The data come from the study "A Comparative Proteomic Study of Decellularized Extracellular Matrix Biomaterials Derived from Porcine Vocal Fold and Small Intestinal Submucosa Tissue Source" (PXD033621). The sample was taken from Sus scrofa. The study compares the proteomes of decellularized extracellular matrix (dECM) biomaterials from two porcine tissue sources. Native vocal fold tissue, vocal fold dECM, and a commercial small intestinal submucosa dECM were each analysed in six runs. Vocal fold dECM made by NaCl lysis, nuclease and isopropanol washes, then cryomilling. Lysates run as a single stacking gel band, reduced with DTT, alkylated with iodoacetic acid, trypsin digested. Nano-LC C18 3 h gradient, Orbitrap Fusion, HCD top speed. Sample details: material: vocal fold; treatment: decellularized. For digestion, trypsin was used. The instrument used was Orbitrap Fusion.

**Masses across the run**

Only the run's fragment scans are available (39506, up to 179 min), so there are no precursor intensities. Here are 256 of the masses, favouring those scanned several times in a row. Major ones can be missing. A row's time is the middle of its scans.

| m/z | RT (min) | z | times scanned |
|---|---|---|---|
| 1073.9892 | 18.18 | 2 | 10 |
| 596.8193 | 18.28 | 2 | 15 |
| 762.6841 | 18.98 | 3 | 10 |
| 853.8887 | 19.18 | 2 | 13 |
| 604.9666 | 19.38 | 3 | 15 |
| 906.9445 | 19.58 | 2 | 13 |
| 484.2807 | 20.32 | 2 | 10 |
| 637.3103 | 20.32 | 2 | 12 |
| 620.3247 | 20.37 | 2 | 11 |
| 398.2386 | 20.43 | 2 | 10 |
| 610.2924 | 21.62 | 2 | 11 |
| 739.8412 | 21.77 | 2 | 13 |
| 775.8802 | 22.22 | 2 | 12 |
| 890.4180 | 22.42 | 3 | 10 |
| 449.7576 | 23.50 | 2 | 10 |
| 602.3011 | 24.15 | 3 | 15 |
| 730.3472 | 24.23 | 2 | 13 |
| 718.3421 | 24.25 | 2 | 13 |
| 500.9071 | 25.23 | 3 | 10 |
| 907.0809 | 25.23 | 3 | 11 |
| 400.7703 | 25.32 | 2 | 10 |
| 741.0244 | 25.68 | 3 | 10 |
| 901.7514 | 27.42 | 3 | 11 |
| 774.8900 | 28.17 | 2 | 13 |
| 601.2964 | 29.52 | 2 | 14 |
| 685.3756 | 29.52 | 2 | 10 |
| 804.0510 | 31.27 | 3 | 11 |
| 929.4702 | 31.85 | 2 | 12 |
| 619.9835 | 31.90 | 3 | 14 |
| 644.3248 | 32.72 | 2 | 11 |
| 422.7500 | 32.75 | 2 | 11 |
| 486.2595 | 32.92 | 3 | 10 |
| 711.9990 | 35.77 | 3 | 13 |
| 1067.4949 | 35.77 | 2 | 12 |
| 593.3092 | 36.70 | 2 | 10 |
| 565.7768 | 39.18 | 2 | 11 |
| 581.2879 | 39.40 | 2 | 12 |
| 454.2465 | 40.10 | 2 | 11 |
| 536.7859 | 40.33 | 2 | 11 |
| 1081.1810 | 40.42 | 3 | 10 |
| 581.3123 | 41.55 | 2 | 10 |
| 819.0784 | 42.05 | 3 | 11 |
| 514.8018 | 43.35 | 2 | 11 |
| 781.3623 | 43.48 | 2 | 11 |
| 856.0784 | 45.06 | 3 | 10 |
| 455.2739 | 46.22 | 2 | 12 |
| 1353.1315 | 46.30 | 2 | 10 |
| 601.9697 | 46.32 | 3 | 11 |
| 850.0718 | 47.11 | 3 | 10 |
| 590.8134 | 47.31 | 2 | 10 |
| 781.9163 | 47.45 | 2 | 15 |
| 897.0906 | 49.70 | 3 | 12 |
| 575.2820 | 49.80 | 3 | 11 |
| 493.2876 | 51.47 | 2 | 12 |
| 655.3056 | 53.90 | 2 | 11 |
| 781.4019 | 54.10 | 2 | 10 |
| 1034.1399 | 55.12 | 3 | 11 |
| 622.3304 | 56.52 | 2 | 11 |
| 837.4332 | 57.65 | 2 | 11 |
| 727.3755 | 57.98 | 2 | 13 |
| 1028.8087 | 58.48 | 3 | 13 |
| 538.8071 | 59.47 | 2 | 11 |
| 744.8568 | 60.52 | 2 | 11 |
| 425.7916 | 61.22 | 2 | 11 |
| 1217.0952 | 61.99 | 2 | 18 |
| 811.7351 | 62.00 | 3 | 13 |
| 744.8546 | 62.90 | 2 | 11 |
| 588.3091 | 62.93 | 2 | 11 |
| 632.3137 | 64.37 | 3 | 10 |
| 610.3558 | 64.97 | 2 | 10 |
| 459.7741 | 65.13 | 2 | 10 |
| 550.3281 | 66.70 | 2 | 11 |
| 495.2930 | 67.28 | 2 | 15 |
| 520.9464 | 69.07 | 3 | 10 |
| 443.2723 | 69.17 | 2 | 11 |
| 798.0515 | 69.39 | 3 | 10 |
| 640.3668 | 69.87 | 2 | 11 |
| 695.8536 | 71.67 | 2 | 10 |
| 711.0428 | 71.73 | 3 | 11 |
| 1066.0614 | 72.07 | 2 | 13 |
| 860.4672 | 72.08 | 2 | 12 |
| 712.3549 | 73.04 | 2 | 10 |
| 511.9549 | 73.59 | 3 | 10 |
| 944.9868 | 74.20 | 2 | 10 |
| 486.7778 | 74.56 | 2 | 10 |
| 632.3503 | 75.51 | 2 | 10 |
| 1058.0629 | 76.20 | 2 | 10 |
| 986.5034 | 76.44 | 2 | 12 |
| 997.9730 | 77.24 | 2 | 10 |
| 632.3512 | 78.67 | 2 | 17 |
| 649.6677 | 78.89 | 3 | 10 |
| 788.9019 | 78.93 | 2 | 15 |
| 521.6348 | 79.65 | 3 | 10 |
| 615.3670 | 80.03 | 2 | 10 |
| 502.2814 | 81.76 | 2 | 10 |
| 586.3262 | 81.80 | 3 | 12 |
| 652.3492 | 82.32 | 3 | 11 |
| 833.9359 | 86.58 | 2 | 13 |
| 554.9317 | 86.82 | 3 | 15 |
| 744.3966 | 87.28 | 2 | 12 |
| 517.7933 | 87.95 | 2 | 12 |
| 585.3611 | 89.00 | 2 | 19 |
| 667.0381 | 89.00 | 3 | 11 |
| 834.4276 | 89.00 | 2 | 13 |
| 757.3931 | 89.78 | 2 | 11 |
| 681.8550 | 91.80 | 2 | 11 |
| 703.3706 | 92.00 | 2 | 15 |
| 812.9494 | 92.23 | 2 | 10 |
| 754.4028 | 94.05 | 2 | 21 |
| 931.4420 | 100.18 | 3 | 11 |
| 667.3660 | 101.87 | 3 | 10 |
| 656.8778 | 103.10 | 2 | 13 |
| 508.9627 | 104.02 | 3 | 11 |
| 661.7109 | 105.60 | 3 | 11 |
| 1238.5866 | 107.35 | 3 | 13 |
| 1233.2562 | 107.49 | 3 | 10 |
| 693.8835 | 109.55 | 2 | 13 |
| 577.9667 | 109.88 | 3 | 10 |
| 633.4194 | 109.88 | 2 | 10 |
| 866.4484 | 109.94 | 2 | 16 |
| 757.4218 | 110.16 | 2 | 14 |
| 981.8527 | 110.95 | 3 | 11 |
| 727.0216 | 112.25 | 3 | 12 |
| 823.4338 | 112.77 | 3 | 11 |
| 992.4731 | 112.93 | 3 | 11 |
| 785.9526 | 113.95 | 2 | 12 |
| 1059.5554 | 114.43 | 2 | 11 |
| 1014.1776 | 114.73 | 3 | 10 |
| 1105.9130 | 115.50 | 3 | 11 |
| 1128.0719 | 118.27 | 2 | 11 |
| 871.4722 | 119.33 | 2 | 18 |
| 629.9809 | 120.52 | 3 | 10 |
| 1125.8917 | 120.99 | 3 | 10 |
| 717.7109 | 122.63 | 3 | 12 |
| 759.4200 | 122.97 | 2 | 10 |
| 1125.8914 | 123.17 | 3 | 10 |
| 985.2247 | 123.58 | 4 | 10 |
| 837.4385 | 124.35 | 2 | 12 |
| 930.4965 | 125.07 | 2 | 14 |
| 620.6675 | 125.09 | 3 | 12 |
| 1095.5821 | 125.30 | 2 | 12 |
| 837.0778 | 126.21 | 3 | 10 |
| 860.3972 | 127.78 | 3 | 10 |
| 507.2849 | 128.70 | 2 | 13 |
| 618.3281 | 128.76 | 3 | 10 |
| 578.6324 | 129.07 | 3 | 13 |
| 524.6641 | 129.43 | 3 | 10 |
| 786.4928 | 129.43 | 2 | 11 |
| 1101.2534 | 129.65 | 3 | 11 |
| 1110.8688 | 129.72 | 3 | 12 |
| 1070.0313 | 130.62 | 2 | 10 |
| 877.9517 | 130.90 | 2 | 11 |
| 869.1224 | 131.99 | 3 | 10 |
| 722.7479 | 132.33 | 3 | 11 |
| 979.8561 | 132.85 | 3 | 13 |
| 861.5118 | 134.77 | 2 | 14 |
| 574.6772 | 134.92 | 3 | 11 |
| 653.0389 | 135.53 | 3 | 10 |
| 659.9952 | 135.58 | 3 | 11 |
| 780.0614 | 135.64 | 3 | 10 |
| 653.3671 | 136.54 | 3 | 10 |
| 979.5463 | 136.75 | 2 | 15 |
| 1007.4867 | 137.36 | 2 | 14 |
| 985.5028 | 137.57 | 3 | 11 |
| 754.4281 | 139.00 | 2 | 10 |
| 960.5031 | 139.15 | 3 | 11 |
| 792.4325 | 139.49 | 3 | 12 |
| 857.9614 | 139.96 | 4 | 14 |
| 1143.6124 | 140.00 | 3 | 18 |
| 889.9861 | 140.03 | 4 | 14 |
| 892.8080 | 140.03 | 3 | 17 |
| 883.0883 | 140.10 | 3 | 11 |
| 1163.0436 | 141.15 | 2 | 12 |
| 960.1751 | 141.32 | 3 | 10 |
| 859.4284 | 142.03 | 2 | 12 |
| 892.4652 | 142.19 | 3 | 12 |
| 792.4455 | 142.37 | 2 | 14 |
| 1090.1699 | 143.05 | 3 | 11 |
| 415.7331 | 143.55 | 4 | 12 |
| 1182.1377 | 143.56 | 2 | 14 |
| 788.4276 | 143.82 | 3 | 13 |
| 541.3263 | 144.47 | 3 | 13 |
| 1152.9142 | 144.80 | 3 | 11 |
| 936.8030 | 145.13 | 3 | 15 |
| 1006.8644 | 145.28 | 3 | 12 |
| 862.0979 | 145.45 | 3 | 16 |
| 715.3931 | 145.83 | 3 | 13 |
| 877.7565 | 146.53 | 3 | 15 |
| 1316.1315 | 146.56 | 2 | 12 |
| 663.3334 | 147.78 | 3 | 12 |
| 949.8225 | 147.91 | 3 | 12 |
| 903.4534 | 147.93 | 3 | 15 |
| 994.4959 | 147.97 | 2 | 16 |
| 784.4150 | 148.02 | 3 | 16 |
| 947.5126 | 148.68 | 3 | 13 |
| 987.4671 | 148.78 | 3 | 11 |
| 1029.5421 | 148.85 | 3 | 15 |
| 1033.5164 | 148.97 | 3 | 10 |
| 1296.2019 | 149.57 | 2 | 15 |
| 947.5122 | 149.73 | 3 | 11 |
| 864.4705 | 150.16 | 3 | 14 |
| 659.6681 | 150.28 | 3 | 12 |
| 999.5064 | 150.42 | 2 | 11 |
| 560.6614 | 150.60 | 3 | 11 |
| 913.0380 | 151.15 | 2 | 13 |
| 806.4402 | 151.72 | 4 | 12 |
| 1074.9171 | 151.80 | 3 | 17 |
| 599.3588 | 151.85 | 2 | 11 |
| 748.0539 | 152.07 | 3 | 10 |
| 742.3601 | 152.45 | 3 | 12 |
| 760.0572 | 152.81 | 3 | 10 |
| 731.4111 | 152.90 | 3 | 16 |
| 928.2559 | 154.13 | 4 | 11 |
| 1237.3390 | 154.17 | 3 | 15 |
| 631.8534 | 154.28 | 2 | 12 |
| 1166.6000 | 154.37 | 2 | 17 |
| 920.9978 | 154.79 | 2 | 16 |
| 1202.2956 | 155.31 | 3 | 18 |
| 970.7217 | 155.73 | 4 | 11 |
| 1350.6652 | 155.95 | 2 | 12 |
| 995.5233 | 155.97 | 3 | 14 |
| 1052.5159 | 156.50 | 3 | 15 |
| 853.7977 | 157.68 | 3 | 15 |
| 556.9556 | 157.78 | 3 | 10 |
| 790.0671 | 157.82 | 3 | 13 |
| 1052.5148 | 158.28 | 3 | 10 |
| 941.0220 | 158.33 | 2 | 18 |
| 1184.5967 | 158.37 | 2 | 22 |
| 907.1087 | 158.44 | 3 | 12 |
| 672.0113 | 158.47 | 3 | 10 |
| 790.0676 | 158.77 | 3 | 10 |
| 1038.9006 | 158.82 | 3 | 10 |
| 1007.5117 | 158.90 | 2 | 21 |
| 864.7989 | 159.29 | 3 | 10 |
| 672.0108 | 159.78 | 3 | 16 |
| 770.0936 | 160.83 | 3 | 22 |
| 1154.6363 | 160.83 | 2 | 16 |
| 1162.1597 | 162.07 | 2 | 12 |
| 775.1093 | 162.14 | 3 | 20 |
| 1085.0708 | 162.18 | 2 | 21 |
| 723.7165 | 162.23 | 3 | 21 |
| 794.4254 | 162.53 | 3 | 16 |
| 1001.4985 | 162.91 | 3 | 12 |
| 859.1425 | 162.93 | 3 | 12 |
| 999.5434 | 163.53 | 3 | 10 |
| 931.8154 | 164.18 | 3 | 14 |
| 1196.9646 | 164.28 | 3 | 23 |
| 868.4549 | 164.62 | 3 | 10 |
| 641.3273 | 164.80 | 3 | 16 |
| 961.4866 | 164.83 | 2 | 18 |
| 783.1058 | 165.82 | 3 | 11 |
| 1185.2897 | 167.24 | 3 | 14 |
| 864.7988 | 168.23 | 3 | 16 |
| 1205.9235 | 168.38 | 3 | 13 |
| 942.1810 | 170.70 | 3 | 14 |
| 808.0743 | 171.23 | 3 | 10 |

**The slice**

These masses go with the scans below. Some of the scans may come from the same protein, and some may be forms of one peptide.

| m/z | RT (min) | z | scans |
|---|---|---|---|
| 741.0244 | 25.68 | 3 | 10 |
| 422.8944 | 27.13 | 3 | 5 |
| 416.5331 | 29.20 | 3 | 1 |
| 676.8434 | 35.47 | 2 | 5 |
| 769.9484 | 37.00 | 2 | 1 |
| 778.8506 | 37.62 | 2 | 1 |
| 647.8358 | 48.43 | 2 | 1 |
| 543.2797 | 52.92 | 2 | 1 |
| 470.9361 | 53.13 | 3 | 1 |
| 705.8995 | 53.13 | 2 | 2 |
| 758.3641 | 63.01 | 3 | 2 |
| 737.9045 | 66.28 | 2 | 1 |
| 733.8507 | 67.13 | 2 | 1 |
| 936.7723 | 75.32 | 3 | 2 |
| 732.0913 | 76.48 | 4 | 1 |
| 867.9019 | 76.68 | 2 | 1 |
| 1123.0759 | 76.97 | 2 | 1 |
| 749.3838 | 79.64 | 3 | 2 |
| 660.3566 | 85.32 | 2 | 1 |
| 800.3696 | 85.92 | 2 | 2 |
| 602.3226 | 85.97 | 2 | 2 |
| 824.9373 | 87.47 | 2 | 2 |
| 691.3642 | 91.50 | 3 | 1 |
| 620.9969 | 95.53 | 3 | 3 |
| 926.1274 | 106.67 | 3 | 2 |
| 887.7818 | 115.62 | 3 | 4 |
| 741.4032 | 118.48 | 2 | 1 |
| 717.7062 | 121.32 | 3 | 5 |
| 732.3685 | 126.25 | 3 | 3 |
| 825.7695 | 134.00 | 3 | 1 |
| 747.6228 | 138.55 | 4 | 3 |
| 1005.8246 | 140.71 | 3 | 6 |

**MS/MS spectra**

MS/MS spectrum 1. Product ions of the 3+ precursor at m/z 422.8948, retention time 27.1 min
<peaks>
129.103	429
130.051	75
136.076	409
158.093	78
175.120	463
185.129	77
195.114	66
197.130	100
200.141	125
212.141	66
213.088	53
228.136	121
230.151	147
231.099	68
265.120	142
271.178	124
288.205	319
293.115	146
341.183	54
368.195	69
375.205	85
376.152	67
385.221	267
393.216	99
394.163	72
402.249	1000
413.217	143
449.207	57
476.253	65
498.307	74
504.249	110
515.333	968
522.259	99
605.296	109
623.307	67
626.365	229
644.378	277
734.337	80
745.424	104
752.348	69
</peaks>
Marked peaks: {"imm Y": 136.076, "y(1)-NH3": 158.093, "y(1)": 175.120, "LN-CO internal": 200.141, "b(2)-H2O": 212.141, "ET-H2O internal": 213.088, "LN internal": 228.136, "b(2)": 230.151, "ET internal": 231.099, "YE-CO internal": 265.120, "y(2)-NH3": 271.178, "y(2)": 288.205, "YE internal": 293.115, "b(3)-H2O": 375.205, "YET-H2O internal": 376.152, "y(3)-NH3": 385.221, "b(3)": 393.216, "YET internal": 394.163, "y(3)": 402.249, "y(4)-NH3": 498.307, "b(4)-H2O": 504.249, "y(4)": 515.333, "b(4)": 522.259, "b(5)-H2O": 605.296, "b(5)": 623.307, "y(5)-H2O": 626.365, "y(5)": 644.378, "b(6)-H2O": 734.337, "y(6)": 745.424, "b(6)": 752.348}
Possible sequences:
- TKYETELNLR (98%)
Source protein: Keratin, type I cytoskeletal 14 (LOC100737113, A0A4X1UA66) (or a close relative)

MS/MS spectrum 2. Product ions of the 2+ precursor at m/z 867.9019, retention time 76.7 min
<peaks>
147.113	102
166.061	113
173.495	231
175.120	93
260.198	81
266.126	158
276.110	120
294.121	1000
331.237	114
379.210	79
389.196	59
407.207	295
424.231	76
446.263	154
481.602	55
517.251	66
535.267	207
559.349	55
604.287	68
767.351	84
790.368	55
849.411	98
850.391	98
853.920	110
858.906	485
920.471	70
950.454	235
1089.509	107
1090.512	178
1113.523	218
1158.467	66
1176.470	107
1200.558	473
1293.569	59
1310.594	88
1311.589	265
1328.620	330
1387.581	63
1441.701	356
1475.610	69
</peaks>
Marked peaks: {"y(1)": 147.113, "b(1)": 166.061, "y(2)": 260.198, "a(2)": 266.126, "b(2)-H2O": 276.110, "b(2)": 294.121, "y(3)": 331.237, "a(3)": 379.210, "b(3)-H2O": 389.196, "b(3)": 407.207, "y(4)": 446.263, "b(4)-H2O": 517.251, "b(4)": 535.267, "y(5)": 559.349, "b(5)-H2O": 604.287, "b(6)-H2O": 767.351, "y(7)": 849.411, "prec-H2O++": 858.906, "y(8)": 950.454, "y(9)": 1113.523, "b(9)-H2O": 1158.467, "b(9)": 1176.470, "y(10)": 1200.558, "y(11)-H2O": 1310.594, "y(11)-NH3": 1311.589, "y(11)": 1328.620, "y(12)": 1441.701, "b(12)": 1475.610}
Possible sequences:
- (fo)-HQIQSYTC(cm)EIDALK (90%)
Source protein: Desmin (DES, P02540)

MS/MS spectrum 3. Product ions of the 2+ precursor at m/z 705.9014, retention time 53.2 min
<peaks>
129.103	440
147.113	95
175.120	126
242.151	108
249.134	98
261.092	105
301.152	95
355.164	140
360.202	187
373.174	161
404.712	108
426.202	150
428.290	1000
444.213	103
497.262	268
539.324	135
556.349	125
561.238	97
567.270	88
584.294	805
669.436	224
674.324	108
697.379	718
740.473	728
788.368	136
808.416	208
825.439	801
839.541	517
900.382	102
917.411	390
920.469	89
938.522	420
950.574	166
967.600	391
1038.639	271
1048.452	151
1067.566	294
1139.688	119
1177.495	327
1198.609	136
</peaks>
Marked peaks: {"y(1)-H2O": 129.103, "y(1)": 147.113, "LQ internal": 242.151, "TAQ internal": 301.152, "b(4)-H2O": 355.164, "b(4)": 373.174, "b(5)-H2O": 426.202, "y(4)": 428.290, "b(5)": 444.213, "y(5)-NH3": 539.324, "y(5)": 556.349, "y(6)": 669.436, "y(7)": 740.473, "y(8)": 839.541, "y(9)-NH3": 950.574, "y(9)": 967.600, "y(10)": 1038.639, "y(11)": 1139.688}
Possible sequences:
- GDVTAQVALQPALK (99%)
Source protein: Superoxide dismutase [Mn], mitochondrial (A0A8D1ST60)
Apparently also in the isolation window: KMEGDLNEMEIQLSHANR (3+), giving y(1) 175.120, y(3) 360.202, y(4) 497.262, b(5) 561.238, y(5) 584.294, b(6) 674.324, y(6) 697.379, b(7) 788.368, y(7) 825.439, b(8) 917.411, y(8) 938.522, b(9) 1048.452, y(9) 1067.566, b(10) 1177.495, y(10) 1198.609

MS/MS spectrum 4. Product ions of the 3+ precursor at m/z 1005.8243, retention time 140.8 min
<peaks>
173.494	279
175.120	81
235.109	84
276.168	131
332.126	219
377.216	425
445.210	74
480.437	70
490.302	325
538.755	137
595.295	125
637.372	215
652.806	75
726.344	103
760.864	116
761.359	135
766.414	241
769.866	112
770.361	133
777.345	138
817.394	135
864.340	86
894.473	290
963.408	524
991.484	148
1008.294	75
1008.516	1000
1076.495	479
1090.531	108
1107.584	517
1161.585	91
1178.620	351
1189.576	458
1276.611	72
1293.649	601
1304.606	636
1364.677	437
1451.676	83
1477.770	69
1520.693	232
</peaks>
Marked peaks: {"y(1)": 175.120, "FS internal": 235.109, "y(2)": 276.168, "y(3)": 377.216, "y(4)": 490.302, "y(5)": 637.372, "y(6)": 766.414, "b(8)": 777.345, "y(7)": 894.473, "b(10)": 963.408, "y(8)-NH3": 991.484, "y(8)": 1008.516, "b(11)": 1076.495, "y(9)": 1107.584, "y(10)-NH3": 1161.585, "y(10)": 1178.620, "b(12)": 1189.576, "a(13)": 1276.611, "y(11)": 1293.649, "b(13)": 1304.606, "y(12)": 1364.677, "b(14)": 1451.676, "y(13)": 1477.770, "b(15)-H2O": 1520.693}
Possible sequences:
- VPS(fo)SSYGAGELLDFSLADAVNQEFLTTR (25%)
- VPSS(fo)SYGAGELLDFSLADAVNQEFLTTR (25%)
- VPSSS(fo)YGAGELLDFSLADAVNQEFLTTR (25%)
- (fo)-VPSSSYGAGELLDFSLADAVNQEFLTTR (5%)
- another sequence or form (20%)
Source protein: Desmin (DES, P02540), if the peptide is right

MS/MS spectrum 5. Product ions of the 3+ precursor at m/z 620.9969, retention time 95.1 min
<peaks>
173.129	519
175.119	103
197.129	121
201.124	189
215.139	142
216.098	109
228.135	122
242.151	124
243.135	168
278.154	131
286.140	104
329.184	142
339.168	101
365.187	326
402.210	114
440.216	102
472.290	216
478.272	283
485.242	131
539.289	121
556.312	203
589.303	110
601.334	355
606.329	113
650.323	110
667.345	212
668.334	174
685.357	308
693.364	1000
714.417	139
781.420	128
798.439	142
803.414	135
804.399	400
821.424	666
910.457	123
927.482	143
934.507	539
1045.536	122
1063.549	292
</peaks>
Marked peaks: {"a(2)": 173.129, "b(2)": 201.124, "LE-CO internal": 215.139, "QS internal": 216.098, "VQ internal": 228.135, "LQ internal": 242.151, "LE internal": 243.135, "y(2)": 278.154, "b(3)": 329.184, "y(3)": 365.187, "y(7)-H2O++": 402.210, "y(4)": 478.272, "b(5)-NH3": 539.289, "b(5)": 556.312, "y(5)-NH3": 589.303, "y(5)": 606.329, "b(6)-H2O": 667.345, "b(6)-NH3": 668.334, "b(6)": 685.357, "y(6)": 693.364, "b(7)-NH3": 781.420, "b(7)": 798.439, "y(7)-H2O": 803.414, "y(7)-NH3": 804.399, "y(7)": 821.424, "b(8)-NH3": 910.457, "b(8)": 927.482, "y(8)": 934.507, "y(9)-H2O": 1045.536, "y(9)": 1063.549}
Possible sequences:
- TVQNLEIELQSQLSMK (99%)
Source protein: Keratin, type I cytoskeletal 14 (LOC100737113, A0A4X1UA66) (or a close relative)

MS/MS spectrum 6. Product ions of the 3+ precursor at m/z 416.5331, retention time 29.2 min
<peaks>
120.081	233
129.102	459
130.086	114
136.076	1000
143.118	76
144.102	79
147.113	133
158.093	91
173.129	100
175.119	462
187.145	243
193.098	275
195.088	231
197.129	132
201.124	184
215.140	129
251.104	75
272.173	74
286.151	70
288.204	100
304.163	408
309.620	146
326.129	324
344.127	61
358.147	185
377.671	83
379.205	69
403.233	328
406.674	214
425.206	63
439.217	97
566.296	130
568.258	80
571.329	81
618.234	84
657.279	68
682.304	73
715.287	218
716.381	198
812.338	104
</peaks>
Marked peaks: {"imm Y": 136.076, "y(1)-NH3": 158.093, "y(1)": 175.119, "b(2)": 195.088, "y(2)-H2O": 286.151, "y(2)": 304.163, "b(3)": 326.129, "y(3)": 403.233, "b(4)": 439.217, "y(4)": 566.296, "b(5)": 568.258, "b(6)": 682.304}
Possible sequences:
- GHMLENYVER (99%)
Source protein: Inter-alpha-trypsin inhibitor heavy chain H1 (ITIH1, Q29052)

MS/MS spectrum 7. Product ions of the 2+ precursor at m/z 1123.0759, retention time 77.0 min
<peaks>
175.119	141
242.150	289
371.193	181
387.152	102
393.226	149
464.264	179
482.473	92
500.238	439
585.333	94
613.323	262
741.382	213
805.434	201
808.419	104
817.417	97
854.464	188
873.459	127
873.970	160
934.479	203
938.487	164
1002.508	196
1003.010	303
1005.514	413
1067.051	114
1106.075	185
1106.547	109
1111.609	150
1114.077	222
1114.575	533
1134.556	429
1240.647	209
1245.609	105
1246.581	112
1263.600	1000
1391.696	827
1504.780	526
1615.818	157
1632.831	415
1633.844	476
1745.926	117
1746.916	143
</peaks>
Marked peaks: {"y(1)": 175.119, "b(2)": 242.150, "b(3)": 371.193, "QEE internal": 387.152, "y(3)": 393.226, "y(4)": 464.264, "b(4)": 500.238, "b(5)": 613.323, "b(6)": 741.382, "y(7)": 805.434, "b(7)": 854.464, "y(15)++": 873.459, "y(8)": 934.479, "y(17)++": 1002.508, "y(17)++ isotope": 1003.010, "y(9)": 1005.514, "b(9)": 1111.609, "prec-H2O++": 1114.077, "prec-NH3++": 1114.575, "y(10)": 1134.556, "b(10)": 1240.647, "y(11)-NH3": 1246.581, "y(11)": 1263.600, "y(12)": 1391.696, "y(13)": 1504.780, "y(14)-NH3": 1615.818, "y(14)": 1632.831, "y(14) isotope": 1633.844, "y(15)": 1745.926, "y(15) isotope": 1746.916}
Possible sequences:
- LQEEIQLKEEAENNLAAFR (99%)
Source protein: Desmin (DES, P02540)

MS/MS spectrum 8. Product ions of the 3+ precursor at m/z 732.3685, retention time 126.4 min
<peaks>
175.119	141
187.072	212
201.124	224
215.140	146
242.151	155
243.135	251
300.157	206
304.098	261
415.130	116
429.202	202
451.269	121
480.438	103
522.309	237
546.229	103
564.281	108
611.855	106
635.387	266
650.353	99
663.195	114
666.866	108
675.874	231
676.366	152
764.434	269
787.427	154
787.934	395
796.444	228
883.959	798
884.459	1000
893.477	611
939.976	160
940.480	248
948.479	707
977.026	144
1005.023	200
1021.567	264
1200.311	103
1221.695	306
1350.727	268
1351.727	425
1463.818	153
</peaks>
Marked peaks: no ion series assigned
Possible sequences: not identified

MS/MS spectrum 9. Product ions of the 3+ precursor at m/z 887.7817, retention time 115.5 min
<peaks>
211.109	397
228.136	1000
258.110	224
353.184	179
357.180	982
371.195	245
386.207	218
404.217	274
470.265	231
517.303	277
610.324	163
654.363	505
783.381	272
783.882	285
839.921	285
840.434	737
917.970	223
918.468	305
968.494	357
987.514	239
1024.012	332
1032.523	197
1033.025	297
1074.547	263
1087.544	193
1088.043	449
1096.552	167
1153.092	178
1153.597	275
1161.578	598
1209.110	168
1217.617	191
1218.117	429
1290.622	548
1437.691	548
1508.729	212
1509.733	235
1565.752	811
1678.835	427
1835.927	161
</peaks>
Marked peaks: {"b(2)-NH3": 211.109, "b(2)": 228.136, "QE internal": 258.110, "QEL-H2O internal": 353.184, "b(3)": 357.180, "QEL internal": 371.195, "y(3)-H2O": 386.207, "y(3)": 404.217, "b(4)": 470.265, "y(4)": 517.303, "y(5)": 654.363, "y(13)++": 783.381, "y(13)++ isotope": 783.882, "y(14)++": 839.921, "y(16)++": 917.970, "y(16)++ isotope": 918.468, "y(17)++": 968.494, "y(7)": 987.514, "y(18)-NH3++": 1024.012, "y(18)++": 1032.523, "y(18)++ isotope": 1033.025, "y(8)": 1074.547, "y(19)-H2O++": 1087.544, "y(19)-NH3++": 1088.043, "y(19)++": 1096.552, "y(20)++": 1153.092, "y(20)++ isotope": 1153.597, "y(9)": 1161.578, "y(21)-NH3++": 1209.110, "y(21)++": 1217.617, "y(21)++ isotope": 1218.117, "y(10)": 1290.622, "y(11)": 1437.691, "y(12)": 1508.729, "y(12) isotope": 1509.733, "y(13)": 1565.752, "y(14)": 1678.835}
Possible sequences:
- VQELQQTGVLGAFESSFWHIQEK (99%)
Source protein: Laminin subunit beta-2 (LAMB2, A0A8D0Q8X1)

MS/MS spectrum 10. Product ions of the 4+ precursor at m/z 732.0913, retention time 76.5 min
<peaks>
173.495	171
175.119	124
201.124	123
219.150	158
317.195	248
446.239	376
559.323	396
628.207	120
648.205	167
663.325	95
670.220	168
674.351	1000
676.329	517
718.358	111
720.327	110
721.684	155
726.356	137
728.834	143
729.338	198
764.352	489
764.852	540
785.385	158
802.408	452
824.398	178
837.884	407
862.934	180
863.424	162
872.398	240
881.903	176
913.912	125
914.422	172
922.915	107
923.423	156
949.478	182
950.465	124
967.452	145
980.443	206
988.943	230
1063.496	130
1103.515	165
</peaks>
Marked peaks: {"y(1)": 175.119, "a(2)": 219.150, "y(3)": 317.195, "y(4)": 446.239, "y(5)": 559.323, "y(6)": 674.351, "b(12)-NH3++": 720.327, "y(13)-H2O++": 726.356, "b(12)++": 728.834, "b(12)++ isotope": 729.338, "b(13)++": 764.352, "b(13)++ isotope": 764.852, "y(7)-NH3": 785.385, "y(7)": 802.408, "b(14)++": 837.884, "b(15)-H2O++": 872.398, "b(16)-H2O++": 922.915, "b(8)-NH3": 923.423, "y(8)": 949.478, "b(17)-NH3++": 980.443, "b(17)++": 988.943, "b(9)": 1103.515}
Possible sequences:
- FVQDAHELYHSEAFSTNFQDLEAAR (99%)
Source protein: Serpin domain-containing protein (A0A8D1ZYR9)

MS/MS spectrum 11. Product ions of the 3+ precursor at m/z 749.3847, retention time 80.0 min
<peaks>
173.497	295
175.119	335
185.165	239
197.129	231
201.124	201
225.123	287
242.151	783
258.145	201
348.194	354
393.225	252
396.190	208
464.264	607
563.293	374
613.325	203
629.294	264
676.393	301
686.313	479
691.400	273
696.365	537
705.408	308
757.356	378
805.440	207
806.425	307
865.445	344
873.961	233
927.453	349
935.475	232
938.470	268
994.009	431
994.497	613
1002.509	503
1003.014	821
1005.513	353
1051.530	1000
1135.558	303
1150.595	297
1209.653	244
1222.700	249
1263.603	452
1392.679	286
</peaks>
Marked peaks: {"y(1)": 175.119, "b(2)-NH3": 225.123, "b(2)": 242.151, "y(3)": 393.225, "y(4)": 464.264, "b(5)": 613.325, "y(6)": 691.400, "y(7)": 805.440, "y(17)-NH3++": 994.009, "y(17)++": 1002.509, "y(17)++ isotope": 1003.014, "y(9)": 1005.513, "y(11)": 1263.603}
Possible sequences:
- LQEEIQLKEEAENNLAAFR via the M+1 peak (40%)
- LQEEIQ(deam)LKEEAENNLAAFR (40%)
- LQEEIQLKEEAEN(deam)NLAAFR (10%)
- another sequence or form (10%)
Source protein: Desmin (DES, P02540)

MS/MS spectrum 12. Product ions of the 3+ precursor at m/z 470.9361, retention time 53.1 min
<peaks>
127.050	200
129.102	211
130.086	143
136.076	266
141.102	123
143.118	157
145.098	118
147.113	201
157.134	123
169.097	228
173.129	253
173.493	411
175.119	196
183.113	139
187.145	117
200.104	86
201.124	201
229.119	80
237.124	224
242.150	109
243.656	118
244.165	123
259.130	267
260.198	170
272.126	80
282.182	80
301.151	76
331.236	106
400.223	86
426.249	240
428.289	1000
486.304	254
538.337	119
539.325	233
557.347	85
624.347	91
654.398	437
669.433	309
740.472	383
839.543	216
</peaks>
Same neutral mass as scan 3, in a different charge state and at about the same time. Shared peaks include that scan's y(1), y(4), y(6), y(7) and y(8).
Marked peaks: {"y(1)-H2O": 129.102, "y(1)-NH3": 130.086, "y(1)": 147.113, "y(2)": 260.198, "b(3)": 272.126, "PAL internal": 282.182, "TAQ internal": 301.151, "y(3)": 331.236, "VTAQ internal": 400.223, "y(4)": 428.289, "y(5)-NH3": 539.325, "y(6)": 669.433, "y(7)": 740.472, "y(8)": 839.543}
Possible sequences:
- GDVTAQVALQPALK (99%)
Source protein: Superoxide dismutase [Mn], mitochondrial (A0A8D1ST60)

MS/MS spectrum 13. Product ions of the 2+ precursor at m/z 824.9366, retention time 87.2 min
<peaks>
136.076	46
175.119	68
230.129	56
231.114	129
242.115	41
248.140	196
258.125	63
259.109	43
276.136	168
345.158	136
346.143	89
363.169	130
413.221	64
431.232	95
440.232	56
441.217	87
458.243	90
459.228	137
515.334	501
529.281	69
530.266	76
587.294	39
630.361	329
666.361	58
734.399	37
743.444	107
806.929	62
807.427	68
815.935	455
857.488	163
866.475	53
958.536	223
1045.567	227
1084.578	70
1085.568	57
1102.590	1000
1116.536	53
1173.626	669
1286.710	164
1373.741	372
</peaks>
Marked peaks: {"y(1)": 175.119, "a(2)": 248.140, "b(2)-H2O": 258.125, "b(2)-NH3": 259.109, "b(2)": 276.136, "b(3)-H2O": 345.158, "b(3)-NH3": 346.143, "b(3)": 363.169, "b(4)-H2O": 458.243, "b(4)-NH3": 459.228, "y(5)": 515.334, "b(5)-H2O": 529.281, "b(5)-NH3": 530.266, "y(6)": 630.361, "y(7)": 743.444, "prec-H2O++": 815.935, "y(8)": 857.488, "y(9)": 958.536, "y(10)": 1045.567, "y(11)-H2O": 1084.578, "y(11)-NH3": 1085.568, "y(11)": 1102.590, "b(11)-H2O": 1116.536, "y(12)": 1173.626, "y(13)": 1286.710, "y(14)": 1373.741}
Possible sequences:
- QFSLAGSTNLN(deam)GGLLR (99%)
Source protein: Inter-alpha-trypsin inhibitor heavy chain H1 (ITIH1, Q29052)

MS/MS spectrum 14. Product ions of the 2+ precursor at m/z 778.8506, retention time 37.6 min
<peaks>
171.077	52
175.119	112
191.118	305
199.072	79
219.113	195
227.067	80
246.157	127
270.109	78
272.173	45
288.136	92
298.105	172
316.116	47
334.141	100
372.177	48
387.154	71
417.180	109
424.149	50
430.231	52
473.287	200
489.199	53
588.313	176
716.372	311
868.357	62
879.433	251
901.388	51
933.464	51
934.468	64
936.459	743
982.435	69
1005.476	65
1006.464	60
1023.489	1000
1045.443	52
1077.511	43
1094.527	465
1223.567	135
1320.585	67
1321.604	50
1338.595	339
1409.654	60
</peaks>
Marked peaks: {"y(1)": 175.119, "a(2)": 191.118, "b(2)": 219.113, "y(2)": 246.157, "AS(fo)E-H2O internal": 298.105, "AS(fo)E internal": 316.116, "b(3)": 334.141, "AS(fo)EA internal": 387.154, "y(4)": 473.287, "y(5)": 588.313, "y(6)": 716.372, "y(7)": 879.433, "y(8)": 936.459, "y(9)-H2O": 1005.476, "y(9)-NH3": 1006.464, "y(9)": 1023.489, "y(10)": 1094.527, "y(11)": 1223.567, "y(12)-H2O": 1320.585, "y(12)": 1338.595}
Possible sequences:
- FAS(fo)EASGYQDNIAR (90%)
Source protein: Desmin (DES, P02540)

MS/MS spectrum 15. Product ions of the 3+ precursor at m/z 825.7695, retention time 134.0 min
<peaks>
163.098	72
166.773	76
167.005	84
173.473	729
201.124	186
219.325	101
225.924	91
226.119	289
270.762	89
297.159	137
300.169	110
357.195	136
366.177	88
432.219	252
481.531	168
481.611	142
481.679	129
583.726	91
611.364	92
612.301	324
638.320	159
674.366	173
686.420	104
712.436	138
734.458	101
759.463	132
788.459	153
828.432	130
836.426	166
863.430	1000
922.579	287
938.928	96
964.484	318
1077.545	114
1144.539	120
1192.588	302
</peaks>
Marked peaks: {"PQA internal": 297.159, "b(2)": 300.169, "b(3)": 357.195, "y(7)++": 432.219, "PQASID internal": 612.301, "y(5)": 638.320, "b(6)": 674.366, "y(15)-NH3++": 836.426, "y(7)": 863.430, "y(8)": 964.484, "y(9)": 1077.545, "y(10)": 1192.588}
Possible sequences:
- IWGLGFLPQASIDLTPQTFNEK (90%)
Source protein: DnaJ homolog subfamily C member 10 (DNAJC10, A0A8D0U1E5)

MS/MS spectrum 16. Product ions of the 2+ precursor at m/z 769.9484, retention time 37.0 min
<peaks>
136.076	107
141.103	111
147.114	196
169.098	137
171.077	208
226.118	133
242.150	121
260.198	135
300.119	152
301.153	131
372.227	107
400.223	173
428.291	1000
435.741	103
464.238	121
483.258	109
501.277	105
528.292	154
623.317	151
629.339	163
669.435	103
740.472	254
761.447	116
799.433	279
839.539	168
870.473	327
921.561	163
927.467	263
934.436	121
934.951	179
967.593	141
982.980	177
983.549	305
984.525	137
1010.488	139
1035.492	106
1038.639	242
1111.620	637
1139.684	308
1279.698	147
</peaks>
Relative to scan 3, this peptide measures about 128.09 Da heavier. Shared peaks include that scan's y(1), y(4), y(6), y(7), y(8), y(9), y(10) and y(11).
Marked peaks: {"y(1)": 147.114, "b(2)-NH3": 169.098, "QP internal": 226.118, "LQ internal": 242.150, "y(2)": 260.198, "b(3)": 301.153, "a(4)": 372.227, "b(4)": 400.223, "y(4)": 428.291, "b(9)++": 435.741, "b(5)-H2O": 483.258, "y(6)": 669.435, "y(7)": 740.472, "prec-NH3++": 761.447, "b(8)": 799.433, "y(8)": 839.539, "b(9)": 870.473, "y(9)": 967.593, "b(10)": 983.549, "y(10)": 1038.639, "b(11)": 1111.620, "y(11)": 1139.684, "b(13)": 1279.698}
Possible sequences:
- KGDVTAQVALQPALK (99%)
Source protein: Superoxide dismutase [Mn], mitochondrial (A0A8D1ST60)

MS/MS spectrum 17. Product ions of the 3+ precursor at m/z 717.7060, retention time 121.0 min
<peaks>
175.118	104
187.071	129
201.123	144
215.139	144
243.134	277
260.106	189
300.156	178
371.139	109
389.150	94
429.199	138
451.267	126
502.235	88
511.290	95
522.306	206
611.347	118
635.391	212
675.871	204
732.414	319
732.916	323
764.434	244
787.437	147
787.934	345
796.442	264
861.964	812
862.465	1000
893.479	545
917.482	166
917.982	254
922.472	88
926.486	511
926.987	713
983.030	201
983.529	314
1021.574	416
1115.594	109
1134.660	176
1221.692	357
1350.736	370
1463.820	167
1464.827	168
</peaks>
Marked peaks: {"y(1)": 175.118, "b(2)": 187.071, "SL internal": 201.123, "LE-CO internal": 215.139, "LE internal": 243.134, "MQ internal": 260.106, "b(3)": 300.156, "EMQ-H2O internal": 371.139, "EMQ internal": 389.150, "b(4)": 429.199, "y(3)": 451.267, "LEMQ internal": 502.235, "y(8)++": 511.290, "y(4)": 522.306, "y(10)++": 611.347, "y(5)": 635.391, "y(11)++": 675.871, "y(12)++": 732.414, "y(12)++ isotope": 732.916, "y(6)": 764.434, "y(13)-H2O++": 787.437, "y(13)-NH3++": 787.934, "y(13)++": 796.442, "y(14)++": 861.964, "y(14)++ isotope": 862.465, "y(7)": 893.479, "y(15)-H2O++": 917.482, "y(15)-H2O++ isotope": 917.982, "y(15)++": 926.486, "y(15)++ isotope": 926.987, "y(16)++": 983.030, "y(16)++ isotope": 983.529, "y(8)": 1021.574, "y(9)": 1134.660, "y(10)": 1221.692, "y(11)": 1350.736, "y(12)": 1463.820, "y(12) isotope": 1464.827}
Possible sequences:
- ADLEMQIESLKEELAYLR (99%)
Source protein: Keratin, type I cytoskeletal 14 (LOC100737113, A0A4X1UA66) (or a close relative)

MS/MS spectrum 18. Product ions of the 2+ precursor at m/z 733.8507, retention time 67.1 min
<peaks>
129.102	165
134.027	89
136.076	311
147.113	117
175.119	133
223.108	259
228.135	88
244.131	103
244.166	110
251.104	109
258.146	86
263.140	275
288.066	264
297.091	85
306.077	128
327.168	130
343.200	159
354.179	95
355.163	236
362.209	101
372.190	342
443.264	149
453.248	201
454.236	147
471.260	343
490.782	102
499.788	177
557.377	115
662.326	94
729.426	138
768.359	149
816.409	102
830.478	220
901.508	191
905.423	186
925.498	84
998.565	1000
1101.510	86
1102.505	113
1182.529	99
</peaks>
Marked peaks: {"imm Y": 136.076, "y(1)": 175.119, "b(3)-H2O": 288.066, "b(3)": 306.077, "PATG internal": 327.168, "y(10)-H2O++": 490.782, "y(10)++": 499.788, "y(5)": 557.377, "y(7)": 729.426, "y(8)": 830.478, "y(9)": 901.508, "y(10)": 998.565}
Possible sequences:
- GSC(cm)YPATGDLLVGR (99%)
Source protein: Laminin subunit beta-2 (LAMB2, A0A8D0Q8X1)

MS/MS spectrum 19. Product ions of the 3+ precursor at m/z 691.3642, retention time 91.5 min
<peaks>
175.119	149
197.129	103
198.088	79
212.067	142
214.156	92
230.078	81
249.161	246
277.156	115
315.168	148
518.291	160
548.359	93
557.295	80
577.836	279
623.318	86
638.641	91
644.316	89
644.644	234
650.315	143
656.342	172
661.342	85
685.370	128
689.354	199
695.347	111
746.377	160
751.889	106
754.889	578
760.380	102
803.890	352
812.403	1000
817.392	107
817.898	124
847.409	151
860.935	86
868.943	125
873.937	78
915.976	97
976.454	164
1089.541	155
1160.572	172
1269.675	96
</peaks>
Marked peaks: {"y(1)": 175.119, "a(2)": 214.156, "y(5)": 623.318, "prec-H2O+++": 685.370, "y(12)++": 695.347, "y(13)++": 751.889, "y(6)": 760.380, "y(7)": 847.409, "y(17)++": 915.976, "y(8)": 976.454, "y(9)": 1089.541, "y(10)": 1160.572}
Possible sequences:
- QLAGSLLTQALESHAETFR (99%)
Source protein: Mannosyl-oligosaccharide glucosidase (MOGS, K7N7E7)

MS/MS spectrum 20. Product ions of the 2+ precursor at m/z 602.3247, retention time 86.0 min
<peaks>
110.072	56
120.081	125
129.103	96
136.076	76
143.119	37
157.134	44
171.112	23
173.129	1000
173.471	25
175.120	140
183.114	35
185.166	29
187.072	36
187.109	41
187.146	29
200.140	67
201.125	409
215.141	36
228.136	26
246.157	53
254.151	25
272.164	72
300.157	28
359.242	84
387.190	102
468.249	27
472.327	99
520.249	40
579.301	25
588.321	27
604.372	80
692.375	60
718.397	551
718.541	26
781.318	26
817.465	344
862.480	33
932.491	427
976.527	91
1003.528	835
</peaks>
Marked peaks: {"a(2)": 173.129, "y(1)": 175.120, "b(2)-H2O": 183.114, "AD internal": 187.072, "b(2)": 201.125, "y(2)": 246.157, "b(3)-H2O": 254.151, "b(3)": 272.164, "LAD internal": 300.157, "y(3)": 359.242, "b(4)": 387.190, "b(5)-H2O": 468.249, "y(4)": 472.327, "y(6)": 718.397, "y(7)": 817.465, "y(8)": 932.491, "y(9)": 1003.528}
Possible sequences:
- SLADVDMILAR (99%)
Source protein: Laminin subunit beta-2 (LAMB2, A0A8D0Q8X1)

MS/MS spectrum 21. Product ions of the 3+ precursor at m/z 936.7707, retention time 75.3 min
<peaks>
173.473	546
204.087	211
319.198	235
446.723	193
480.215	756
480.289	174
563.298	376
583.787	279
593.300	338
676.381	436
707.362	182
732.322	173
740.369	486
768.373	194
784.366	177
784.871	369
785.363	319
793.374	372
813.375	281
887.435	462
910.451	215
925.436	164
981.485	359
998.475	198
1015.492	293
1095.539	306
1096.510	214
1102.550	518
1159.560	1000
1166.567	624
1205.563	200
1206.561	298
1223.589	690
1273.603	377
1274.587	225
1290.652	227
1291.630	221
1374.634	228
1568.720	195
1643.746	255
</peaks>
Marked peaks: {"y(3)": 319.198, "b(9)-H2O++": 446.723, "y(4)": 480.215, "b(6)": 563.298, "b(12)++": 583.787, "y(5)": 593.300, "b(7)": 676.381, "y(6)": 740.369, "b(16)++": 768.373, "y(14)-H2O++": 784.366, "y(14)++": 793.374, "y(15)-NH3++": 813.375, "y(7)": 887.435, "b(9)": 910.451, "b(10)": 981.485, "y(8)-NH3": 998.475, "y(8)": 1015.492, "b(11)": 1095.539, "y(10)": 1159.560, "b(12)": 1166.567, "b(13)-NH3": 1206.561, "b(13)": 1223.589, "y(11)": 1273.603, "y(12)": 1374.634, "y(14)-NH3": 1568.720}
Possible sequences:
- HTGPGILSM(ox)ANAGPNTNGSQFFIC(cm)TAK (99%)
Source protein: Peptidyl-prolyl cis-trans isomerase A (PPIA, P62936)

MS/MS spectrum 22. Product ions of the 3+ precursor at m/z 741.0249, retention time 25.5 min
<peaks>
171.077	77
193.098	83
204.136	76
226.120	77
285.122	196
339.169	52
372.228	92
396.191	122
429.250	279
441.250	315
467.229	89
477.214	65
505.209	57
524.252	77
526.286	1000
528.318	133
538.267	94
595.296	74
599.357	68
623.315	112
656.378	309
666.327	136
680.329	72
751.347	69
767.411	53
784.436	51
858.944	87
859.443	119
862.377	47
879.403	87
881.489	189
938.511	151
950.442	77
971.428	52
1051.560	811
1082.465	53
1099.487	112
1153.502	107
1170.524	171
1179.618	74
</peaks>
Marked peaks: no ion series assigned
Possible sequences: no confident match

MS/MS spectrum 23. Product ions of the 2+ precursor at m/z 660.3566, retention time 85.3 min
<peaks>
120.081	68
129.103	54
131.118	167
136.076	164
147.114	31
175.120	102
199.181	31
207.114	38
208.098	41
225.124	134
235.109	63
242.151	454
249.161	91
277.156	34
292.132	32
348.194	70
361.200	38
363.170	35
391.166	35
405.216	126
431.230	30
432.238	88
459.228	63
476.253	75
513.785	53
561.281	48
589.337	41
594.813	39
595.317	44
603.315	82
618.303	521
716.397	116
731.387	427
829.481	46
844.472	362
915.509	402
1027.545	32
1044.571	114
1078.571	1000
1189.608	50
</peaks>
Marked peaks: {"imm Y": 136.076, "y(1)": 175.120, "YA-CO internal": 207.114, "b(2)-NH3": 225.124, "YA internal": 235.109, "b(2)": 242.151, "QY internal": 292.132, "YAL internal": 348.194, "y(2)": 361.200, "QYA internal": 363.170, "b(3)": 405.216, "y(3)": 432.238, "b(4)-NH3": 459.228, "b(4)": 476.253, "y(4)": 561.281, "b(5)": 589.337, "y(10)-H2O++": 594.813, "y(10)-H2O++ isotope": 595.317, "y(5)": 618.303, "y(6)": 731.387, "y(7)": 844.472, "y(8)": 915.509, "y(9)": 1078.571, "y(10)-NH3": 1189.608}
Possible sequences:
- LQYALIGEAWR (99%)
Source protein: Lambda-crystallin homolog (CRYL1, Q8SQ26)

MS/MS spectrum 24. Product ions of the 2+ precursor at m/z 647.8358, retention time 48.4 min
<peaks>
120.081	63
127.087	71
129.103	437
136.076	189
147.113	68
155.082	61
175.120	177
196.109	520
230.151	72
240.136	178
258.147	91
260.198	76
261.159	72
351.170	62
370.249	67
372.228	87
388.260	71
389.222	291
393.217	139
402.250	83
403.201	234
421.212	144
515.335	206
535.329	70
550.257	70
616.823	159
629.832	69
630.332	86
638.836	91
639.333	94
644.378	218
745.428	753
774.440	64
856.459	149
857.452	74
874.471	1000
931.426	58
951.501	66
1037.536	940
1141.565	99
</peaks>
Relative to scan 1, the neutral mass is about 27.99 Da heavier. Recurring here: scan 1's y(1), y(3), y(4), y(5) and y(6). Shifted by that mass: that scan's b(2) to 258.147, b(3) to 421.212, b(4) to 550.257.
Marked peaks: {"imm Y": 136.076, "y(1)": 175.120, "a(2)": 230.151, "b(2)-H2O": 240.136, "b(2)": 258.147, "a(3)": 393.217, "y(3)": 402.250, "b(3)-H2O": 403.201, "b(3)": 421.212, "y(4)": 515.335, "b(4)": 550.257, "prec-H2O++": 638.836, "prec-NH3++": 639.333, "y(5)": 644.378, "y(6)": 745.428, "y(7)-H2O": 856.459, "y(7)-NH3": 857.452, "y(7)": 874.471, "y(8)": 1037.536}
Possible sequences:
- (fo)-TKYETELNLR (85%)
- another sequence or form (15%)
Source protein: Keratin, type I cytoskeletal 14 (LOC100737113, A0A4X1UA66) (or a close relative)

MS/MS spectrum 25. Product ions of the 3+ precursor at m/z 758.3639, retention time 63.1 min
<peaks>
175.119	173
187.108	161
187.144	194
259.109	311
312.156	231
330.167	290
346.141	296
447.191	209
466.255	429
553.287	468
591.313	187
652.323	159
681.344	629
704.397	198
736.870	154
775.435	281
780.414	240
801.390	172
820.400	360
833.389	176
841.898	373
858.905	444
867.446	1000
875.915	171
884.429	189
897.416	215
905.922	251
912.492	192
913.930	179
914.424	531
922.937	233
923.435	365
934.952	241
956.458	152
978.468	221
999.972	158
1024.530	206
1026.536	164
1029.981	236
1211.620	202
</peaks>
Marked peaks: {"y(1)": 175.119, "a(2)": 187.144, "b(3)-H2O": 312.156, "b(3)": 330.167, "y(5)": 591.313, "y(6)": 704.397, "y(13)++": 736.870, "y(7)": 775.435, "y(14)++": 801.390, "b(15)-NH3++": 833.389, "b(15)++": 841.898, "y(15)++": 858.905, "y(8)": 912.492, "y(16)-H2O++": 913.930, "y(16)-NH3++": 914.424, "y(16)++": 922.937, "y(16)++ isotope": 923.435, "y(9)": 1026.536, "y(18)++": 1029.981, "y(11)": 1211.620}
Possible sequences:
- LTDVQDENFNANHALSSLER (99%)
Source protein: Laminin subunit beta-2 (LAMB2, A0A8D0Q8X1)

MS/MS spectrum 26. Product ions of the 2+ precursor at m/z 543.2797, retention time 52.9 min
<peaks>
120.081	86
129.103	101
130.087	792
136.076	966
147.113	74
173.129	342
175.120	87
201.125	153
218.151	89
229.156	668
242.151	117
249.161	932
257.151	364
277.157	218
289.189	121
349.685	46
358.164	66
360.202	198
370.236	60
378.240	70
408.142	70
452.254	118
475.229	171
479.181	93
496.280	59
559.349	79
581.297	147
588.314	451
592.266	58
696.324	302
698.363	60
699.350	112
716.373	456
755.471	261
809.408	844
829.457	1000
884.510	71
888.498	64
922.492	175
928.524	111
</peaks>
Marked peaks: {"y(1)-H2O": 129.103, "y(1)-NH3": 130.087, "imm Y": 136.076, "y(1)": 147.113, "y(2)-NH3": 201.125, "y(2)": 218.151, "a(2)": 249.161, "b(2)": 277.157, "y(3)": 289.189, "LDE internal": 358.164, "DEY internal": 408.142, "y(4)": 452.254, "DEYA internal": 479.181, "y(5)": 581.297, "y(6)": 696.324, "y(7)": 809.408, "y(8)": 922.492}
Possible sequences:
- YLLDEYAAK (99%)
Source protein: Myomesin 2 (MYOM2, A0A8D1E6J6)

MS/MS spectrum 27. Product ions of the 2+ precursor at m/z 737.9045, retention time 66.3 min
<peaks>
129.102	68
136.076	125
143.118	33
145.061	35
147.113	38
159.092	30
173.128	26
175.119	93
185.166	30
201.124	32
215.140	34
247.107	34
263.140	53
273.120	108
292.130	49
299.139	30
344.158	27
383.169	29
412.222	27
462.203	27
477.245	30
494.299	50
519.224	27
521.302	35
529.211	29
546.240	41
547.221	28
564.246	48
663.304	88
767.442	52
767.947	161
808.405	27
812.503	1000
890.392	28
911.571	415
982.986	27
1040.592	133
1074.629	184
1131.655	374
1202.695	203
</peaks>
Marked peaks: {"imm Y": 136.076, "b(2)": 145.061, "y(1)": 175.119, "YV internal": 263.140, "b(3)": 273.120, "AGY internal": 292.130, "PSN internal": 299.139, "b(4)": 344.158, "b(5)-H2O": 383.169, "PSNI internal": 412.222, "b(6)-H2O": 546.240, "b(6)-NH3": 547.221, "b(6)": 564.246, "b(7)": 663.304, "y(7)": 812.503, "y(8)": 911.571, "y(9)": 1074.629, "y(10)": 1131.655, "y(11)": 1202.695}
Possible sequences:
- SGQAGYVPSNILIR (99%)
Source protein: Epidermal growth factor receptor kinase substrate 8-like protein 2 (EPS8L2, A0A5G2QJE4)

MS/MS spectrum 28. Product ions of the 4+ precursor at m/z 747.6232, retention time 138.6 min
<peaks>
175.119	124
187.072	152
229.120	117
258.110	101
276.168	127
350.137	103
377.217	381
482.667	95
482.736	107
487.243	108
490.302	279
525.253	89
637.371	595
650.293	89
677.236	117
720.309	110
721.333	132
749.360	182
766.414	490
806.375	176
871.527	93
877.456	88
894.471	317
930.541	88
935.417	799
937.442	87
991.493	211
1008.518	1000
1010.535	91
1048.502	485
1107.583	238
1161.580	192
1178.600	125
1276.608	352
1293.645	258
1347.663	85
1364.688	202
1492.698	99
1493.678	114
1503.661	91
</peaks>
Marked peaks: {"y(1)": 175.119, "GE internal": 187.072, "LD internal": 229.120, "QE internal": 258.110, "y(2)": 276.168, "DFS internal": 350.137, "y(3)": 377.217, "y(4)": 490.302, "y(5)": 637.371, "b(8)": 749.360, "y(6)": 766.414, "b(9)": 806.375, "y(7)-NH3": 877.456, "y(7)": 894.471, "b(10)": 935.417, "y(8)-NH3": 991.493, "y(8)": 1008.518, "b(11)": 1048.502, "y(9)": 1107.583, "b(12)": 1161.580, "b(13)": 1276.608, "y(11)": 1293.645, "y(12)-NH3": 1347.663, "y(12)": 1364.688, "b(15)-H2O": 1492.698}
Possible sequences:
- VPSSSYGAGELLDFSLADAVNQEFLTTR (99%)
Source protein: Desmin (DES, P02540)

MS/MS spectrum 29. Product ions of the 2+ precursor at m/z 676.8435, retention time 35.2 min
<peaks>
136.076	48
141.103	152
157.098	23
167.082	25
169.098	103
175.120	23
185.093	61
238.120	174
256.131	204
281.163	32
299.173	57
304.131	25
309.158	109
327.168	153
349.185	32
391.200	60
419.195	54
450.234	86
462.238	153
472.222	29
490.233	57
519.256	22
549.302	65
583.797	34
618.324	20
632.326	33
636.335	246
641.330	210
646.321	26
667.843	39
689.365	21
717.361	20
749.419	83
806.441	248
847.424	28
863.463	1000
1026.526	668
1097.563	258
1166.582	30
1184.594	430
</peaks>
Marked peaks: {"imm Y": 136.076, "a(2)": 141.103, "PS-CO internal": 157.098, "PS-H2O internal": 167.082, "b(2)": 169.098, "y(1)": 175.120, "PS internal": 185.093, "b(3)-H2O": 238.120, "b(3)": 256.131, "a(4)": 299.173, "b(4)-H2O": 309.158, "b(4)": 327.168, "y(3)": 349.185, "YGGL internal": 391.200, "PSAY internal": 419.195, "y(4)": 450.234, "a(5)": 462.238, "b(5)-H2O": 472.222, "b(5)": 490.233, "y(5)": 549.302, "y(12)-H2O++": 583.797, "y(6)-H2O": 618.324, "y(13)-H2O++": 632.326, "y(6)": 636.335, "y(13)++": 641.330, "prec-H2O++": 667.843, "a(8)": 689.365, "b(8)": 717.361, "y(7)": 749.419, "y(8)": 806.441, "y(9)": 863.463, "y(10)": 1026.526, "y(11)": 1097.563, "y(12)-H2O": 1166.582, "y(12)": 1184.594}
Possible sequences:
- APSAYGGLSVTSSR (99%)
Source protein: Keratin, type I cytoskeletal 14 (LOC100737113, A0A4X1UA66) (or a close relative)

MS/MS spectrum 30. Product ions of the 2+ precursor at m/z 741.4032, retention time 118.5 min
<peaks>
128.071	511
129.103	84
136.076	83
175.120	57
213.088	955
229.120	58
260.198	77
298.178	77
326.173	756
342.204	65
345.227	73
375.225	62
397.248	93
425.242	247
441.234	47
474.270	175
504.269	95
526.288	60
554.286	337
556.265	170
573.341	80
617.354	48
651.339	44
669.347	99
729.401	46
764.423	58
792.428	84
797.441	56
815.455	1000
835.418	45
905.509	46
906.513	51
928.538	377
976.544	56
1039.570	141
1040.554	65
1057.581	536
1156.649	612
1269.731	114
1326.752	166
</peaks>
Marked peaks: {"y(1)": 175.120, "b(2)": 229.120, "a(3)": 298.178, "b(3)": 326.173, "a(4)": 397.248, "b(4)": 425.242, "y(11)-H2O": 1039.570, "y(11)-NH3": 1040.554, "y(11)": 1057.581, "y(12)": 1156.649}
Possible sequences:
- VQ(deam)PVGPSSEAAGILR (30%)
- another sequence or form (70%)
Source protein: Superoxide dismutase [Mn], mitochondrial (A0A8D1ST60), if the peptide is right

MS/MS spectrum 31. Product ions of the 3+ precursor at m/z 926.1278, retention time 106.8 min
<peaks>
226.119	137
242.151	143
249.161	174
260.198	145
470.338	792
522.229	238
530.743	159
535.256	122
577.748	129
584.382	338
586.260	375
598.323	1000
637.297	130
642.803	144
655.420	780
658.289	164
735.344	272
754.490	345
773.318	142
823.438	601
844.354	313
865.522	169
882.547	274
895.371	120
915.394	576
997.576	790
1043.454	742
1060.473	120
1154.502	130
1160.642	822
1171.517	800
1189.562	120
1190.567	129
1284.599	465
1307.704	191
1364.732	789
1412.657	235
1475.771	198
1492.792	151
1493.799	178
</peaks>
Marked peaks: {"QL internal": 242.151, "a(2)": 249.161, "y(2)": 260.198, "y(4)": 470.338, "b(9)++": 522.229, "b(10)-NH3++": 577.748, "y(5)": 584.382, "b(10)++": 586.260, "b(11)++": 642.803, "y(6)": 655.420, "b(5)": 658.289, "b(13)++": 735.344, "y(7)": 754.490, "b(6)": 773.318, "b(7)": 844.354, "y(8)-NH3": 865.522, "y(8)": 882.547, "b(8)": 915.394, "y(9)": 997.576, "b(9)": 1043.454, "y(10)": 1160.642, "b(10)": 1171.517, "b(11)": 1284.599, "y(11)": 1307.704, "y(12)": 1364.732, "b(12)": 1412.657, "y(13)-NH3": 1475.771, "y(13)": 1492.792, "y(13) isotope": 1493.799}
Possible sequences:
- IYEDHDAAQQLQGFYDQVANPLLK (99%)
Source protein: a variant or close relative of Inter-alpha-trypsin inhibitor heavy chain H1 (ITIH1, Q29052)

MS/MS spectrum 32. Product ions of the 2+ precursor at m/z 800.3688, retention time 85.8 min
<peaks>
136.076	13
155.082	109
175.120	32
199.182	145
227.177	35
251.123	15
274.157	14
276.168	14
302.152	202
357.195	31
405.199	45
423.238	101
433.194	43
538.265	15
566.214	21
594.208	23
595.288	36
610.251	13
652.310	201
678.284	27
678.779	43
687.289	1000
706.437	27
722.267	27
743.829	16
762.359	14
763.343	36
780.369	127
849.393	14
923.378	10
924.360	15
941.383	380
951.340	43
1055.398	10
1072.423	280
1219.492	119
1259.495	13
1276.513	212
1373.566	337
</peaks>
Marked peaks: {"PG internal": 155.082, "y(1)": 175.120, "a(2)": 199.182, "b(2)": 227.177, "y(2)": 276.168, "PGF internal": 302.152, "y(3)": 423.238, "PGFM internal": 433.194, "y(4)": 538.265, "PGFMC(cm) internal": 594.208, "y(5)": 595.288, "y(10)++": 610.251, "y(6)": 652.310, "y(12)-H2O++": 678.284, "y(12)-NH3++": 678.779, "y(12)++": 687.289, "PGFMC(cm)Q internal": 722.267, "y(13)++": 743.829, "y(7)-H2O": 762.359, "y(7)-NH3": 763.343, "y(7)": 780.369, "y(8)-H2O": 923.378, "y(8)-NH3": 924.360, "y(8)": 941.383, "y(9)-NH3": 1055.398, "y(9)": 1072.423, "y(10)": 1219.492, "y(11)-NH3": 1259.495, "y(11)": 1276.513, "y(12)": 1373.566}
Possible sequences:
- IIPGFMC(cm)QGGDFTR (99%)
Source protein: Peptidyl-prolyl cis-trans isomerase A (PPIA, P62936)

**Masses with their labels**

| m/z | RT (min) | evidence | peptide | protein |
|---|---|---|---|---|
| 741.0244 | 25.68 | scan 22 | unassigned | - |
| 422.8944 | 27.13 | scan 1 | TKYETELNLR | Keratin, type I cytoskeletal 14 (A0A4X1UA66) (or a close relative) |
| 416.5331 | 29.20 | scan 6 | GHMLENYVER | ITIH1 |
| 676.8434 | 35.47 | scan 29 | APSAYGGLSVTSSR | Keratin, type I cytoskeletal 14 (A0A4X1UA66) (or a close relative) |
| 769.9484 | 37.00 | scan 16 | KGDVTAQVALQPALK | Superoxide dismutase [Mn], mitochondrial (A0A8D1ST60) |
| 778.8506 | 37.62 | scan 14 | FAS(fo)EASGYQDNIAR | DES |
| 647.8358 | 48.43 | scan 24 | (fo)-TKYETELNLR | Keratin, type I cytoskeletal 14 (A0A4X1UA66) (or a close relative) |
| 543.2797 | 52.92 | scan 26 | YLLDEYAAK | MYOM2 |
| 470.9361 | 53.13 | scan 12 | GDVTAQVALQPALK | Superoxide dismutase [Mn], mitochondrial (A0A8D1ST60) |
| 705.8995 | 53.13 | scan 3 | GDVTAQVALQPALK | Superoxide dismutase [Mn], mitochondrial (A0A8D1ST60) |
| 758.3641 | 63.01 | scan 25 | LTDVQDENFNANHALSSLER | LAMB2 |
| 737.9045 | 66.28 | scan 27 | SGQAGYVPSNILIR | EPS8L2 |
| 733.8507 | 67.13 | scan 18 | GSC(cm)YPATGDLLVGR | LAMB2 |
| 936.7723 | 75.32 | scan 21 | HTGPGILSM(ox)ANAGPNTNGSQFFIC(cm)TAK | PPIA |
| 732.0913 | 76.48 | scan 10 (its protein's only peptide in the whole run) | FVQDAHELYHSEAFSTNFQDLEAAR | Serpin domain-containing protein (A0A8D1ZYR9) (rests on one peptide) |
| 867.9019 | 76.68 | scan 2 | (fo)-HQIQSYTC(cm)EIDALK | DES |
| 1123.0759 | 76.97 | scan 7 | LQEEIQLKEEAENNLAAFR | DES |
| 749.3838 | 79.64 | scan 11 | LQEEIQLKEEAENNLAAFR via the M+1 peak (modification uncertain) | DES |
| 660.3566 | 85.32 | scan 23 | LQYALIGEAWR | CRYL1 |
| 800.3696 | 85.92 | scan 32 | IIPGFMC(cm)QGGDFTR | PPIA |
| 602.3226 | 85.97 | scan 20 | SLADVDMILAR | LAMB2 |
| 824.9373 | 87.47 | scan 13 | QFSLAGSTNLN(deam)GGLLR | ITIH1 |
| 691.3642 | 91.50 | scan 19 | QLAGSLLTQALESHAETFR | MOGS |
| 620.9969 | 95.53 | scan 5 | TVQNLEIELQSQLSMK | Keratin, type I cytoskeletal 14 (A0A4X1UA66) (or a close relative) |
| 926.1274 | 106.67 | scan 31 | IYEDHDAAQQLQGFYDQVANPLLK | a variant or close relative of ITIH1 |
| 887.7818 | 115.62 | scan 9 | VQELQQTGVLGAFESSFWHIQEK | LAMB2 |
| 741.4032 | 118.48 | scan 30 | VQ(deam)PVGPSSEAAGILR (only a guess) | Superoxide dismutase [Mn], mitochondrial (A0A8D1ST60), if the peptide is right |
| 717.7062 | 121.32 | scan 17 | ADLEMQIESLKEELAYLR | Keratin, type I cytoskeletal 14 (A0A4X1UA66) (or a close relative) |
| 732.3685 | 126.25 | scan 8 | unassigned | - |
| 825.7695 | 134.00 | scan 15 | IWGLGFLPQASIDLTPQTFNEK | DNAJC10 |
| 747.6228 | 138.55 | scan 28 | VPSSSYGAGELLDFSLADAVNQEFLTTR | DES |
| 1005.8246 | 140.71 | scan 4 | VPS(fo)SSYGAGELLDFSLADAVNQEFLTTR (only a guess) | DES, if the peptide is right |

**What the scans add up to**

- Scans 1, 5, 17, 24 and 29: 4 peptides of Keratin, type I cytoskeletal 14 (LOC100737113, A0A4X1UA66). These scans cover residues 81-94, 247-256, 278-295 and 382-397 of its 516 residues.
- Scans 2, 7, 11, 14 and 28: 4 peptides of Desmin (DES, P02540). These scans cover residues 79-106, 195-213, 327-340 and 357-370 of its 471 residues. Scan 4 may belong here too.
- Scans 3, 12 and 16: 2 peptides of Superoxide dismutase [Mn], mitochondrial (A0A8D1ST60). These scans cover residues 189-203 of its 336 residues. Scan 30 may belong here too.
- Scans 6, 13 and 31: 3 peptides of Inter-alpha-trypsin inhibitor heavy chain H1 (ITIH1, Q29052) or of its close relatives.
- Scans 9, 18, 20 and 25: 4 peptides of Laminin subunit beta-2 (LAMB2, A0A8D0Q8X1). These scans cover residues 128-141, 1303-1325, 1371-1390 and 1653-1663 of its 1886 residues.
- Scans 21 and 32: 2 peptides of Peptidyl-prolyl cis-trans isomerase A (PPIA, P62936). These scans cover residues 56-69 and 92-118 of its 164 residues.